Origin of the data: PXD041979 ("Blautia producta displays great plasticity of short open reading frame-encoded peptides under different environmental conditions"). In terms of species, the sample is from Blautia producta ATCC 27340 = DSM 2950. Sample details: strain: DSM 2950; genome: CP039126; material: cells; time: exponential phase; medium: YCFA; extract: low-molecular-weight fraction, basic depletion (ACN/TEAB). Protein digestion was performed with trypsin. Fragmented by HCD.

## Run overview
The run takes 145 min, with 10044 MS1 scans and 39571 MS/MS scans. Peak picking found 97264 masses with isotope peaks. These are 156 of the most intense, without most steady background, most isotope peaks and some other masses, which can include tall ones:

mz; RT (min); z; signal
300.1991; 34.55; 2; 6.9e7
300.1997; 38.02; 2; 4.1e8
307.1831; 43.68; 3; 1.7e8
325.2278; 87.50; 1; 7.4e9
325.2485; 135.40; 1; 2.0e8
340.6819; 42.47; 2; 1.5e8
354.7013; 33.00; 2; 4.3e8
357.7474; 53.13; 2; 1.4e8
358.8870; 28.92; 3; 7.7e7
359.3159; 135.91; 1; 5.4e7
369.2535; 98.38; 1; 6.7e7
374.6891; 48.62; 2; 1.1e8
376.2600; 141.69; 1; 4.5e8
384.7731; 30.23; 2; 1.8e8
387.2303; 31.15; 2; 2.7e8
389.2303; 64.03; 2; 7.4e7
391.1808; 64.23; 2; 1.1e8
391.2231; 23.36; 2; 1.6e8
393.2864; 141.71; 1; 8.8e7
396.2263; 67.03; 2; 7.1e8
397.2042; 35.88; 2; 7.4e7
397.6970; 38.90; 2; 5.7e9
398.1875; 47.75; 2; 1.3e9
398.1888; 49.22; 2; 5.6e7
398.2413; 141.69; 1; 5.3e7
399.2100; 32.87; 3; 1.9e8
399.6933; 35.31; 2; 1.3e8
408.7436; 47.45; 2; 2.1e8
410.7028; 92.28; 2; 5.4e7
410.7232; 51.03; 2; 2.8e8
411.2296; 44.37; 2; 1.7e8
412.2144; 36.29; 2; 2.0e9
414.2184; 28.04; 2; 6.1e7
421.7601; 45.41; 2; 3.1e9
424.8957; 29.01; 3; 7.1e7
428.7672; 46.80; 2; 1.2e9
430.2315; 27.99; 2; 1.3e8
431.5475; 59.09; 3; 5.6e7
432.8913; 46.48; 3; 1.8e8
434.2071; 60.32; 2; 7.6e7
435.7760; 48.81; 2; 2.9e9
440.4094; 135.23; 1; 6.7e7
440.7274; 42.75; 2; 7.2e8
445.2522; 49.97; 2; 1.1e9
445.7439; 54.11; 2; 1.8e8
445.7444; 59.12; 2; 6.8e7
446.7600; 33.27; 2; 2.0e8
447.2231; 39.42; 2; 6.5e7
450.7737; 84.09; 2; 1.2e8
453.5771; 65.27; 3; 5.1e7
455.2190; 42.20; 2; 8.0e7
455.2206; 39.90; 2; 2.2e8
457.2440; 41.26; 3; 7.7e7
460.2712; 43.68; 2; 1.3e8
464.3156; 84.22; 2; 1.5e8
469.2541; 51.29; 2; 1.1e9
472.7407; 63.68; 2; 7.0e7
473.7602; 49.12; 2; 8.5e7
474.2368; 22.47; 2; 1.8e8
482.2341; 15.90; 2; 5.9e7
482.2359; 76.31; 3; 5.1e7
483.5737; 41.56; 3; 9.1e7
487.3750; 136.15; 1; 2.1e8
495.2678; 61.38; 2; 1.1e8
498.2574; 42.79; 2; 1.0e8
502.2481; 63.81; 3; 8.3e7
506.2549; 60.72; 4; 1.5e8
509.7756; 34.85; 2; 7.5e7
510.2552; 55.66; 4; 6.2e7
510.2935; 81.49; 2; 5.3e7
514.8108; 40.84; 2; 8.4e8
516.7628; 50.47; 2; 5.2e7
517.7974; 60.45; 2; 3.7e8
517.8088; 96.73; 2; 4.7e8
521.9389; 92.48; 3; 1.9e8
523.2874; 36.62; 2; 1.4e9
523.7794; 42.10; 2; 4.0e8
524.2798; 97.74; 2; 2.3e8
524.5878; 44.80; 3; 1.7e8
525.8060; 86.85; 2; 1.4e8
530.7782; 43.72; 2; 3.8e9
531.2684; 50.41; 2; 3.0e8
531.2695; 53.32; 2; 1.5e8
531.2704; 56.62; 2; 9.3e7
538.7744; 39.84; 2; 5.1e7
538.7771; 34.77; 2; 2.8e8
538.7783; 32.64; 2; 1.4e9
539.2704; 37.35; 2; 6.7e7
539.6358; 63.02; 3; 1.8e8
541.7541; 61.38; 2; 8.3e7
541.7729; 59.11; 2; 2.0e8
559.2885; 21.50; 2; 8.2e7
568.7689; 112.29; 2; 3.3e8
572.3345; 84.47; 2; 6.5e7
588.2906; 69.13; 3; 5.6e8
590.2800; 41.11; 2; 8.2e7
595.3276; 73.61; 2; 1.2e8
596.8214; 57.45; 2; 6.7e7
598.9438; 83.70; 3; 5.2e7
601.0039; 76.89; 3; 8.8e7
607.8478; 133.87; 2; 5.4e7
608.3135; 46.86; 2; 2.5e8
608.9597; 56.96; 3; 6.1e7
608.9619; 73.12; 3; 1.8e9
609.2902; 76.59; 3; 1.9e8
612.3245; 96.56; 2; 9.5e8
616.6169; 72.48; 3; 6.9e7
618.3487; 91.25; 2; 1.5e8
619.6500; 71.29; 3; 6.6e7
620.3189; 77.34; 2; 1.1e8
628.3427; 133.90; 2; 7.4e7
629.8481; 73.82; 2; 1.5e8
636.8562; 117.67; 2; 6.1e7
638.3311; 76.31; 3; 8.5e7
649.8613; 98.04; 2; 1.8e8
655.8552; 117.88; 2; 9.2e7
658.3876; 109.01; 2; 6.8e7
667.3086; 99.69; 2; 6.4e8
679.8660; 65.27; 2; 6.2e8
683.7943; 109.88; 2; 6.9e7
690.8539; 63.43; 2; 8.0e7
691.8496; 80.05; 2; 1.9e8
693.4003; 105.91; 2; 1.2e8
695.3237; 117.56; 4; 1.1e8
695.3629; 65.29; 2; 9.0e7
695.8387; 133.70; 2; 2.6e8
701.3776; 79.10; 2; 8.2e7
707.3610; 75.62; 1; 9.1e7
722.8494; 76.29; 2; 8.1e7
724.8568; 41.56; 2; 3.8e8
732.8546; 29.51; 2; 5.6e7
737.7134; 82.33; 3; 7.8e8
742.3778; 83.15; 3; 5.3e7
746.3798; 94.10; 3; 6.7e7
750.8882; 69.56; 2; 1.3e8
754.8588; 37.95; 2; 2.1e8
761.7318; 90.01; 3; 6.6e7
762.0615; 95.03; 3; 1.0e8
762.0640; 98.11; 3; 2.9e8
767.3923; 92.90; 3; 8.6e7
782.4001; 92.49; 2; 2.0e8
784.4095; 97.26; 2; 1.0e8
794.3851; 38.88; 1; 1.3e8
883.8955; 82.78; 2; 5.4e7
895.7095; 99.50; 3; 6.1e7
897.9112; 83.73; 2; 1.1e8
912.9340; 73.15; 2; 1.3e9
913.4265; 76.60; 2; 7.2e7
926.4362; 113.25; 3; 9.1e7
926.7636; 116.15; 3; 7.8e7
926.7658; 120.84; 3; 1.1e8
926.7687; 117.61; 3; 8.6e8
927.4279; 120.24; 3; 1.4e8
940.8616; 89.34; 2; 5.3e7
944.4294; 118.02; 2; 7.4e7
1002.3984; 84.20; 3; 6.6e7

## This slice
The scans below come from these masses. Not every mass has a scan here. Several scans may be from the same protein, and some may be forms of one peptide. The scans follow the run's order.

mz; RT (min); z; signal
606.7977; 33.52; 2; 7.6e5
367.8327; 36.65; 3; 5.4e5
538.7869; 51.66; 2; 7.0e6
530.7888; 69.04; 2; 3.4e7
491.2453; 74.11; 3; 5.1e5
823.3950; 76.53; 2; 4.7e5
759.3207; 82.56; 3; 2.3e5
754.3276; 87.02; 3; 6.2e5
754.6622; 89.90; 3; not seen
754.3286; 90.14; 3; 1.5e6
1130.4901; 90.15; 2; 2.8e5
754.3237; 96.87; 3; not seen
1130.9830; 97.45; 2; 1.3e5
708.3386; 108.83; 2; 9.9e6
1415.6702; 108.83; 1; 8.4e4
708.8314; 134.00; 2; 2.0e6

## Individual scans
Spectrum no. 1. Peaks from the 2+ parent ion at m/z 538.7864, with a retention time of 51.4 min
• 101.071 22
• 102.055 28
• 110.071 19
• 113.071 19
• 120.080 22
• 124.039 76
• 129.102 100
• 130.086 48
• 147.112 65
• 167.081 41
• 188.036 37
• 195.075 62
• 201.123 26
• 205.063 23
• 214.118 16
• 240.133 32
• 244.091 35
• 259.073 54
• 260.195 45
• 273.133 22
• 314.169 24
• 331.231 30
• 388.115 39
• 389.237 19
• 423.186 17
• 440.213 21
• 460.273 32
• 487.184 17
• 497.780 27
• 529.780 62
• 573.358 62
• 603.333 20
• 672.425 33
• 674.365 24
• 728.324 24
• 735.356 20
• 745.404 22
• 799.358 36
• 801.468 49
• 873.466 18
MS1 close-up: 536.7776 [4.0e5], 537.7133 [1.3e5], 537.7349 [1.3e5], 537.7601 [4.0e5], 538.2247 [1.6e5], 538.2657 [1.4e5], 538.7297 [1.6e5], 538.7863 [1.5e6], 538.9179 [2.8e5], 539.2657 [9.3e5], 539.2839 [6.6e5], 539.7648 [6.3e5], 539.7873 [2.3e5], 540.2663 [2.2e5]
Sequence: QM(ox)EVLEAIK
Confidence: confident
From: Dihydropteroate synthase (GXM18_01145, A0ABX6J5X4)
What each peak is: 147.112 y1, 260.195 y2, 331.231 y3, 460.273 y4, 573.358 y5, 672.425 y6, 801.468 y7, 129.102 y1-18, 130.086 y1-17, 259.073 b2-17, 388.115 b3-17, 440.213 b4-64, 487.184 b4-17, 728.324 b6-18, 799.358 b7-18, 101.071 a1, 529.780 precursor-18^2, 314.169 internal LEA, 102.055 E immonium

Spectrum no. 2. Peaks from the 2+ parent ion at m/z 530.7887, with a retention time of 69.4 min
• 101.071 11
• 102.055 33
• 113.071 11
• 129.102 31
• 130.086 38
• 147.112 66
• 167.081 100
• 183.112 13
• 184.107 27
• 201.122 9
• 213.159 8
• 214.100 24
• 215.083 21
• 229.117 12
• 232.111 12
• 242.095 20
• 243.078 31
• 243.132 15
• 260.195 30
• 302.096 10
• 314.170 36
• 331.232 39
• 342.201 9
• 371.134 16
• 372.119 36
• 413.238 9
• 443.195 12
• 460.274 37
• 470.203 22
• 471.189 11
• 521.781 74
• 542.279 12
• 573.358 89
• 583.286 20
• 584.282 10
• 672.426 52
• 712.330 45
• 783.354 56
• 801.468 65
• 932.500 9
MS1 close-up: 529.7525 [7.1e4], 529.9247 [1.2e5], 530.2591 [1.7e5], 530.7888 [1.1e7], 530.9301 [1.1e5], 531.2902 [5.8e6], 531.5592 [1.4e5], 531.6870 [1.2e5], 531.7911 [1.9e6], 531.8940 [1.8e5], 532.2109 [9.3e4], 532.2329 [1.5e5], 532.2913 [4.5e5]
Compared with scan 1, this peptide measures about 16.00 Da lighter. Shared peaks include that scan's y1, y2, y3, y4, y5, y6 and y7.
Sequence: QMEVLEAIK
Confidence: confident
From: Dihydropteroate synthase (GXM18_01145, A0ABX6J5X4)
What each peak is: 147.112 y1, 260.195 y2, 331.232 y3, 460.274 y4, 573.358 y5, 672.426 y6, 801.468 y7, 932.500 y8, 129.102 y1-18, 130.086 y1-17, 242.095 b2-18, 243.078 b2-17, 371.134 b3-18, 372.119 b3-17, 470.203 b4-18, 471.189 b4-17, 583.286 b5-18, 712.330 b6-18, 101.071 a1, 232.111 a2, 521.781 precursor-18^2, 201.122 internal EV-28, 213.159 internal VL, 229.117 internal EV, 243.132 internal LE, 314.170 internal LEA, 342.201 internal EVL, 413.238 internal VLEA, 102.055 E immonium

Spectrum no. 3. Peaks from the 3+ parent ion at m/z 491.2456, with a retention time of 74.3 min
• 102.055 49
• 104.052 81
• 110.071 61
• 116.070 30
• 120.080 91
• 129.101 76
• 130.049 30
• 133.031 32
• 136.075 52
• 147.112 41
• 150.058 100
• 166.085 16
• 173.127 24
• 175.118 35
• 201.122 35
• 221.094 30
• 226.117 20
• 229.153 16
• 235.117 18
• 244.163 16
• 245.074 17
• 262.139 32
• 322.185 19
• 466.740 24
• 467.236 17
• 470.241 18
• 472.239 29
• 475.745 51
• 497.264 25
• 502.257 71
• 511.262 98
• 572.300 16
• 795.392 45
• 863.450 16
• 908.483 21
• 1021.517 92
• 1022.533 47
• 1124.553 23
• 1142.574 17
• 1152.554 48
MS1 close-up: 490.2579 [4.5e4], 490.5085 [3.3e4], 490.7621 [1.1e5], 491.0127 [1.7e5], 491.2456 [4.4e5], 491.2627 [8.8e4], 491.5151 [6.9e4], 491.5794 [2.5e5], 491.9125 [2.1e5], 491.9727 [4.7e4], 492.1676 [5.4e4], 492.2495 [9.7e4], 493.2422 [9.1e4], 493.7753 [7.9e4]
Sequence: HIRPIMDSAMVAM
Confidence: confident
From: Dihydropteroate synthase (GXM18_01145, A0ABX6J5X4)
What each peak is: 150.058 y1, 221.094 y2, 863.450 b7, 475.745 b8^2, 1021.517 b9, 511.262 b9^2, 1152.554 b10, 466.740 b8-18^2, 467.236 b8-17^2, 502.257 b9-18^2, 104.052 M immonium, 110.071 H immonium

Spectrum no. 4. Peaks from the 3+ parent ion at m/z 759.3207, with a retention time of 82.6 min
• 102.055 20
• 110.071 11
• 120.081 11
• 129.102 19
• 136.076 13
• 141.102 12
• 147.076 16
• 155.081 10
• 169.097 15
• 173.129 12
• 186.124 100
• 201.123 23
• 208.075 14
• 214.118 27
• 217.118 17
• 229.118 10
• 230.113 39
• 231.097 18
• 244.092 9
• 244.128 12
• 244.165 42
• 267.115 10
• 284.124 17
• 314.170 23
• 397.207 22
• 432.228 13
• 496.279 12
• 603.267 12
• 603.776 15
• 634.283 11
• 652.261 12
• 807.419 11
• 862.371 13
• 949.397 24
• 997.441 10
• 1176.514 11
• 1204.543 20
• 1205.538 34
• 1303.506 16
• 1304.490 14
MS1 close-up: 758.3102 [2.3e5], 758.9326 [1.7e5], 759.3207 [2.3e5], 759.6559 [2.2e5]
Sequence: MFSDM(ox)GLNSTGGLSNNSN(deam)GMPK
Confidence: possible
Other candidates: M(ox)FSDMGLNSTGGLSNNSN(deam)GMPK, unlikely
The doubt is over which residue is modified.
From: Dihydropteroate synthase (GXM18_01145, A0ABX6J5X4)
What each peak is (best match): 244.165 y2, 432.228 y4, 634.283 y6, 862.371 y8, 949.397 y9, 1176.514 y12, 129.102 y1-18, 120.081 F immonium

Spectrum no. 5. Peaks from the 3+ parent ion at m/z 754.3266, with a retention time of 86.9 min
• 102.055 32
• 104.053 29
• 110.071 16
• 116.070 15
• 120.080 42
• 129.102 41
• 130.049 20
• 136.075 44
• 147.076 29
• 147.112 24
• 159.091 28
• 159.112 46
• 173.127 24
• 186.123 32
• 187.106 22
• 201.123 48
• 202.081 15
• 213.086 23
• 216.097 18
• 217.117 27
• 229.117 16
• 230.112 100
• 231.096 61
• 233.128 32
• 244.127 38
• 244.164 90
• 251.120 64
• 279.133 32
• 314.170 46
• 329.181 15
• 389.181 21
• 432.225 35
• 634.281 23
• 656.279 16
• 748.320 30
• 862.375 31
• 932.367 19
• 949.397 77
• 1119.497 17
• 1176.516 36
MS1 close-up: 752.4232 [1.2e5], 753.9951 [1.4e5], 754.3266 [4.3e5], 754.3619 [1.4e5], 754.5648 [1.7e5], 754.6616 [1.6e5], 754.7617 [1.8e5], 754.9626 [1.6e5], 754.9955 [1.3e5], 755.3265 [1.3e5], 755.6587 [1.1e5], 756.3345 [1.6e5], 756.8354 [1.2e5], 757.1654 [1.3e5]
Sequence: MFSDMGLNSTGGLSNNSN(deam)GMPK selected as M+1
Confidence: probable
From: Dihydropteroate synthase (GXM18_01145, A0ABX6J5X4)
What each peak is: 147.112 y1, 244.164 y2, 432.225 y4, 634.281 y6, 748.320 y7, 862.375 y8, 949.397 y9, 1119.497 y11, 1176.516 y12, 129.102 y1-18, 932.367 y9-17, 251.120 a2, 216.097 internal TGG, 329.181 internal TGGL, 104.053 M immonium, 120.080 F immonium

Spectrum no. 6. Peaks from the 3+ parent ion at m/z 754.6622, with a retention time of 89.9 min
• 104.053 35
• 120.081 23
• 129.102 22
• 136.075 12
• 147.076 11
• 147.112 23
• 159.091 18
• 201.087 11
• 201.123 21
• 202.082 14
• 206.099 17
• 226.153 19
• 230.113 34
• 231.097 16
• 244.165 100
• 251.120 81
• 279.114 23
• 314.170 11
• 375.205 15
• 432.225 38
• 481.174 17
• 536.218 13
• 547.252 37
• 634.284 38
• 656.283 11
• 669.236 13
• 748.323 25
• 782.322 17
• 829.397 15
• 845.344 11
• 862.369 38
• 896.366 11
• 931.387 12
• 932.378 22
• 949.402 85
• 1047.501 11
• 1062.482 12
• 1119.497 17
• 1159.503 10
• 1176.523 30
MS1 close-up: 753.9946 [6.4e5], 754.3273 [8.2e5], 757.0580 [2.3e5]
Sequence: MFSDMGLNSTGGLSNNSN(deam)GMPK selected as M+2
Confidence: probable
From: Dihydropteroate synthase (GXM18_01145, A0ABX6J5X4)
What each peak is: 147.112 y1, 244.165 y2, 375.205 y3, 432.225 y4, 547.252 y5, 634.284 y6, 748.323 y7, 862.369 y8, 949.402 y9, 1062.482 y10, 1119.497 y11, 1176.523 y12, 279.114 b2, 481.174 b4, 669.236 b6, 782.322 b7, 896.366 b8, 129.102 y1-18, 226.153 y2-18, 845.344 y8-17, 931.387 y9-18, 932.378 y9-17, 1159.503 y12-17, 251.120 a2, 201.123 internal LS, 202.082 internal NS, 104.053 M immonium, 120.081 F immonium

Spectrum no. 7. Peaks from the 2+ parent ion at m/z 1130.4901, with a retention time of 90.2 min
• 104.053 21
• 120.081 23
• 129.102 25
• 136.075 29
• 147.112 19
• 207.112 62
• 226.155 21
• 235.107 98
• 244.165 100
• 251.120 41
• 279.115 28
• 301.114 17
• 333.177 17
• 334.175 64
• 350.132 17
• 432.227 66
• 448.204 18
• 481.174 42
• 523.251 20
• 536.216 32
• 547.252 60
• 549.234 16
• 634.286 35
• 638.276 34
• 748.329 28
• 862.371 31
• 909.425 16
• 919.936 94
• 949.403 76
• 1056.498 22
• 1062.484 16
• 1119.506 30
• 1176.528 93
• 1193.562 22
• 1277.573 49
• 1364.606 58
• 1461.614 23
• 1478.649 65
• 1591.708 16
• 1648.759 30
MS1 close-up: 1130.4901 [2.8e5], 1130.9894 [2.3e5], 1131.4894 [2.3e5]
Sequence: MFSDMGLNSTGGLSNNSN(deam)GMPK
Confidence: confident
From: Dihydropteroate synthase (GXM18_01145, A0ABX6J5X4)
What each peak is: 147.112 y1, 244.165 y2, 432.227 y4, 547.252 y5, 634.286 y6, 748.329 y7, 862.371 y8, 949.403 y9, 1062.484 y10, 1119.506 y11, 1176.528 y12, 1277.573 y13, 1364.606 y14, 1478.649 y15, 1648.759 y17, 279.115 b2, 481.174 b4, 129.102 y1-18, 226.155 y2-18, 1461.614 y15-17, 251.120 a2, 207.112 internal FS-28, 235.107 internal FS, 350.132 internal FSD, 104.053 M immonium, 120.081 F immonium

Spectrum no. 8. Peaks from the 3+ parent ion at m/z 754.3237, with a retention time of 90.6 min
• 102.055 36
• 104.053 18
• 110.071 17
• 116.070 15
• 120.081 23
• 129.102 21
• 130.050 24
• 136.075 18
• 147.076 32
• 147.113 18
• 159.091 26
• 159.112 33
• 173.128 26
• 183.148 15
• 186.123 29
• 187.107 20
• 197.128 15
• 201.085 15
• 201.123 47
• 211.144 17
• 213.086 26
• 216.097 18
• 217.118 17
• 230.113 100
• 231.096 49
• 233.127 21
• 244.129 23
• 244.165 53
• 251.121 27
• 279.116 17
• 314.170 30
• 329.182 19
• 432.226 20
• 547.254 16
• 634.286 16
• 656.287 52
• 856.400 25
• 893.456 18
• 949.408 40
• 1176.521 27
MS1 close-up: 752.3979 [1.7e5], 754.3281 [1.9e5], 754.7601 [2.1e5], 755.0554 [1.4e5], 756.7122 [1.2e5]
Relative to scan 7, this peptide measures about 0.98 Da heavier. Recurring here: that scan's b2, y1, y2, y4, y5, y6, y9 and y12.
Sequence: MFSDMGLN(deam)STGGLSNNSN(deam)GMPK
Confidence: possible
Other candidates: MFSDMGLNSTGGLSNNSN(deam)GMPK selected as M+1, unlikely
Deamidation and a 13C precursor both add about 1 Da.
From: Dihydropteroate synthase (GXM18_01145, A0ABX6J5X4), if the peptide is right
What each peak is (best match): 147.113 y1, 244.165 y2, 432.226 y4, 547.254 y5, 634.286 y6, 949.408 y9, 1176.521 y12, 279.116 b2, 129.102 y1-18, 251.121 a2, 216.097 internal TGG, 329.182 internal TGGL, 104.053 M immonium, 120.081 F immonium

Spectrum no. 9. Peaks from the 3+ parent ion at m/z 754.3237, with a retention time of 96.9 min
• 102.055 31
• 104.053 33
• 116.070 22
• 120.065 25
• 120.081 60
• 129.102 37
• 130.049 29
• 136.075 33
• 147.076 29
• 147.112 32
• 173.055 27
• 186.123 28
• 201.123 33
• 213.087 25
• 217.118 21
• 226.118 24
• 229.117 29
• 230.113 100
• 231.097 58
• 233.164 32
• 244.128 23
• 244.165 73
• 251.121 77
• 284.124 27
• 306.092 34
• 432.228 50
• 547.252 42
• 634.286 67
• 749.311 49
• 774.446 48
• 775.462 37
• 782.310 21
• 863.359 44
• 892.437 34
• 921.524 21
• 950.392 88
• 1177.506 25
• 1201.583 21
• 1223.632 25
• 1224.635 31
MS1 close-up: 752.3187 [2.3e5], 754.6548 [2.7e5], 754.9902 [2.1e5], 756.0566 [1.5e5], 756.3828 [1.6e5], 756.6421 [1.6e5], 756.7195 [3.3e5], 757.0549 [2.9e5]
Against scan 7, this peptide measures about 0.98 Da heavier. The peaks in common include scan 7's y1, y2, y4, y5 and y6. Moved by the same mass: scan 7's y7 to 749.311, y8 to 863.359, y9 to 950.392, y12 to 1177.506.
Sequence: MFSDMGLNSTGGLSNN(deam)SN(deam)GMPK
Confidence: probable
From: Dihydropteroate synthase (GXM18_01145, A0ABX6J5X4)
What each peak is: 147.112 y1, 244.165 y2, 432.228 y4, 547.252 y5, 634.286 y6, 749.311 y7, 863.359 y8, 950.392 y9, 1177.506 y12, 782.310 b7, 129.102 y1-18, 251.121 a2, 173.055 internal N(deam)G, 201.123 internal LS, 104.053 M immonium, 120.081 F immonium

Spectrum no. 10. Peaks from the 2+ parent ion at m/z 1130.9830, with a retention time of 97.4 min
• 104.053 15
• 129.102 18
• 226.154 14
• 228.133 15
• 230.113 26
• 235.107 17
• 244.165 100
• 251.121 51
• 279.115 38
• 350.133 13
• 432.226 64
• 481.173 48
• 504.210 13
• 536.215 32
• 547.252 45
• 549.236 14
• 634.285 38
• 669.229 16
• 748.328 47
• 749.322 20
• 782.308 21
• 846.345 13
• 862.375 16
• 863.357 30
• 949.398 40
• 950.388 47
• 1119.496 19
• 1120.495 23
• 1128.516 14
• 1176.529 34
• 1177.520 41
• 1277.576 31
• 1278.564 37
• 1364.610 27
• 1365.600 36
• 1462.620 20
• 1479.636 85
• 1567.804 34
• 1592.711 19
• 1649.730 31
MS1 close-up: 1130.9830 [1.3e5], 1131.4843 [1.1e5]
Same neutral mass as scan 9, in a different charge state. A modification may sit on another residue here, which would move the fragments between the two sites. The peaks in common include that scan's b7, y2, y4, y5, y6, y8, y9 and y12.
Sequence: MFSDMGLNSTGGLSN(deam)NSN(deam)GMPK
Confidence: likely
Other candidates: MFSDMGLNSTGGLSNN(deam)SN(deam)GMPK, unlikely; MFSDMGLN(deam)STGGLSNNSN(deam)GMPK, unlikely
The doubt is over which residue is modified.
From: Dihydropteroate synthase (GXM18_01145, A0ABX6J5X4)
What each peak is (best match): 244.165 y2, 432.226 y4, 547.252 y5, 634.285 y6, 748.328 y7, 863.357 y8, 950.388 y9, 1120.495 y11, 1177.520 y12, 1278.564 y13, 1365.600 y14, 1479.636 y15, 1592.711 y16, 1649.730 y17, 279.115 b2, 481.173 b4, 669.229 b6, 782.308 b7, 129.102 y1-18, 226.154 y2-18, 846.345 y8-17, 1462.620 y15-17, 251.121 a2, 228.133 internal LN, 235.107 internal FS, 350.133 internal FSD, 104.053 M immonium

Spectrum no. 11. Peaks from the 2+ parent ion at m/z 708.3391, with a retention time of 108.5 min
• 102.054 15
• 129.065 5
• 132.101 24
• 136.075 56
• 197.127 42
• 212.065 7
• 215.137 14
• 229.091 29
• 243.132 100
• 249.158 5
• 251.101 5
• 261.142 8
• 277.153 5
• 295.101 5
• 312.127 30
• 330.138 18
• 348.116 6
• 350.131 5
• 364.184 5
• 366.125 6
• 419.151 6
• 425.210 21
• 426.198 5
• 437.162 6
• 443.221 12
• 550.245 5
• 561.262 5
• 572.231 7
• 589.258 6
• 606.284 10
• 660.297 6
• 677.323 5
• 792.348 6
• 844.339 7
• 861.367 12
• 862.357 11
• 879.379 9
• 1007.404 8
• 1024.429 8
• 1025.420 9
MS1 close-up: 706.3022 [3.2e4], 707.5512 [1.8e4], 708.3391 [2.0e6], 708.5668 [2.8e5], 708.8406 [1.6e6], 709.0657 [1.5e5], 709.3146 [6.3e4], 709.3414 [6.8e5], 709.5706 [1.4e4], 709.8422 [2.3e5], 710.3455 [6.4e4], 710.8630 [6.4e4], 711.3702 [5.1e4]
Sequence: NNTLYADSYLEI
Confidence: confident
From: Dihydropteroate synthase (GXM18_01145, A0ABX6J5X4)
What each peak is: 132.101 y1, 261.142 y2, 229.091 b2, 330.138 b3, 443.221 b4, 606.284 b5, 677.323 b6, 792.348 b7, 879.379 b8, 243.132 y2-18, 212.065 b2-17, 312.127 b3-18, 425.210 b4-18, 426.198 b4-17, 589.258 b5-17, 660.297 b6-17, 861.367 b8-18, 862.357 b8-17, 1024.429 b9-18, 1025.420 b9-17, 197.127 internal TL-18, 215.137 internal TL, 249.158 internal LY-28, 251.101 internal SY, 277.153 internal LY, 348.116 internal DSY-18, 350.131 internal YAD, 364.184 internal SYL, 366.125 internal DSY, 437.162 internal YADS, 102.054 E immonium, 136.075 Y immonium

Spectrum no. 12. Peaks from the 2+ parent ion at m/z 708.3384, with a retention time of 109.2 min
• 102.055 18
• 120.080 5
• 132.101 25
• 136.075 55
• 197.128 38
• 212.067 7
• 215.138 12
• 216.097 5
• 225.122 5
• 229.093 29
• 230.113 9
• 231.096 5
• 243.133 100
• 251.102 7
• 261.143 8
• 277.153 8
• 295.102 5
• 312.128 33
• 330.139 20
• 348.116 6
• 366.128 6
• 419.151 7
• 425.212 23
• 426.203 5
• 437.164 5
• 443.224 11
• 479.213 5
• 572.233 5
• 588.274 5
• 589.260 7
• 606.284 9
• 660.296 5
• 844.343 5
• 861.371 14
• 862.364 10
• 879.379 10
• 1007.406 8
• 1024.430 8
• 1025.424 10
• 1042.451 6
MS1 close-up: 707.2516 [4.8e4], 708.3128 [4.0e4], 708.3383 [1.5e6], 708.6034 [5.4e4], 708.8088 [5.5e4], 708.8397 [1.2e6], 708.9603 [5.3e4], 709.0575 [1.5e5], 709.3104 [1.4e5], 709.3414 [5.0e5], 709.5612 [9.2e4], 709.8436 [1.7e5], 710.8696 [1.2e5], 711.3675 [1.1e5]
Same precursor as scan 11. Recurring here: scan 11's b2, b3, b4, b5, b8, y1 and y2.
Sequence: NNTLYADSYLEI
Confidence: confident
From: Dihydropteroate synthase (GXM18_01145, A0ABX6J5X4)
What each peak is: 132.101 y1, 261.143 y2, 229.093 b2, 330.139 b3, 443.224 b4, 606.284 b5, 879.379 b8, 1042.451 b9, 243.133 y2-18, 212.067 b2-17, 312.128 b3-18, 425.212 b4-18, 588.274 b5-18, 589.260 b5-17, 660.296 b6-17, 861.371 b8-18, 1024.430 b9-18, 1025.424 b9-17, 197.128 internal TL-18, 215.138 internal TL, 216.097 internal NT, 251.102 internal SY, 277.153 internal LY, 348.116 internal DSY-18, 366.128 internal DSY, 437.164 internal YADS, 479.213 internal DSYL, 102.055 E immonium, 136.075 Y immonium

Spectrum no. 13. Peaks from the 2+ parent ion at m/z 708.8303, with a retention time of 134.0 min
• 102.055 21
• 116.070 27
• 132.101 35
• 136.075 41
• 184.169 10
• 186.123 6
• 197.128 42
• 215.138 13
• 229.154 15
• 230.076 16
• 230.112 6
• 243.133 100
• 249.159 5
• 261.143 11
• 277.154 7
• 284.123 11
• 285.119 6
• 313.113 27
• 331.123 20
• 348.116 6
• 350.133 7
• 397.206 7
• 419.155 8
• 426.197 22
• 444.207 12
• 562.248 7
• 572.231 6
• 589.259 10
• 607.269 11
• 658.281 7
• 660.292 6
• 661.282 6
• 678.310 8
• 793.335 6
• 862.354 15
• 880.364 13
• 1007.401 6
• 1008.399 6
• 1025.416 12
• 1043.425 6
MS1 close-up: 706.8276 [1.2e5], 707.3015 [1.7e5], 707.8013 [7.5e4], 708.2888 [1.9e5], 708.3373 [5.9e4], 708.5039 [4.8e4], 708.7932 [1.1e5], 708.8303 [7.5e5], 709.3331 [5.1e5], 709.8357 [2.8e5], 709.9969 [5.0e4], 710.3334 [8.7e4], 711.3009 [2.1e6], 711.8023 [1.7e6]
Against scan 11, this peptide measures about 0.98 Da heavier. The peaks in common include scan 11's y1 and y2. Moved by the same mass: that scan's b2 to 230.076, b3 to 331.123, b4 to 444.207, b5 to 607.269, b6 to 678.310.
Sequence: N(deam)NTLYADSYLEI
Confidence: likely
Other candidates: NN(deam)TLYADSYLEI, unlikely
The doubt is over which residue is modified.
From: Dihydropteroate synthase (GXM18_01145, A0ABX6J5X4)
What each peak is (best match): 132.101 y1, 261.143 y2, 230.076 b2, 331.123 b3, 444.207 b4, 607.269 b5, 678.310 b6, 793.335 b7, 880.364 b8, 1043.425 b9, 243.133 y2-18, 313.113 b3-18, 426.197 b4-18, 589.259 b5-18, 660.292 b6-18, 661.282 b6-17, 862.354 b8-18, 1025.416 b9-18, 197.128 internal TL-18, 215.138 internal TL, 249.159 internal LY-28, 277.154 internal LY, 350.133 internal YAD, 102.055 E immonium, 136.075 Y immonium

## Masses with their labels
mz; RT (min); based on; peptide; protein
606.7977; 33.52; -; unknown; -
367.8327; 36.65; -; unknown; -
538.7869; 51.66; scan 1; QM(ox)EVLEAIK; Dihydropteroate synthase (A0ABX6J5X4)
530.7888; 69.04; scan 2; QMEVLEAIK; Dihydropteroate synthase (A0ABX6J5X4)
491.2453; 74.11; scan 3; HIRPIMDSAMVAM; Dihydropteroate synthase (A0ABX6J5X4)
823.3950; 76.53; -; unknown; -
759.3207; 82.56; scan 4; MFSDM(ox)GLNSTGGLSNNSN(deam)GMPK (site uncertain); Dihydropteroate synthase (A0ABX6J5X4)
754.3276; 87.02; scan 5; MFSDMGLNSTGGLSNNSN(deam)GMPK selected as M+1; Dihydropteroate synthase (A0ABX6J5X4)
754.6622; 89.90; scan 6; MFSDMGLNSTGGLSNNSN(deam)GMPK selected as M+2; Dihydropteroate synthase (A0ABX6J5X4)
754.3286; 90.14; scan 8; MFSDMGLN(deam)STGGLSNNSN(deam)GMPK (uncertain); Dihydropteroate synthase (A0ABX6J5X4), if the peptide is right
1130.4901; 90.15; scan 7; MFSDMGLNSTGGLSNNSN(deam)GMPK; Dihydropteroate synthase (A0ABX6J5X4)
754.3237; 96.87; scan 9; MFSDMGLNSTGGLSNN(deam)SN(deam)GMPK; Dihydropteroate synthase (A0ABX6J5X4)
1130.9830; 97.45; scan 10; MFSDMGLNSTGGLSN(deam)NSN(deam)GMPK (site uncertain); Dihydropteroate synthase (A0ABX6J5X4)
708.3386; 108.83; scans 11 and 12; NNTLYADSYLEI; Dihydropteroate synthase (A0ABX6J5X4)
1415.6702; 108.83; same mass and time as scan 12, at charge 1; NNTLYADSYLEI; Dihydropteroate synthase (A0ABX6J5X4)
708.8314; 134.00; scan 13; N(deam)NTLYADSYLEI (site uncertain); Dihydropteroate synthase (A0ABX6J5X4)

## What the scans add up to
- Scans 1, 2, 3, 4, 5, 6, 7, 9, 10, 11, 12 and 13: 4 peptides of Dihydropteroate synthase (GXM18_01145, A0ABX6J5X4). These scans cover residues 177-220 and 250-261 of its 261 residues. Scan 8 may belong here too.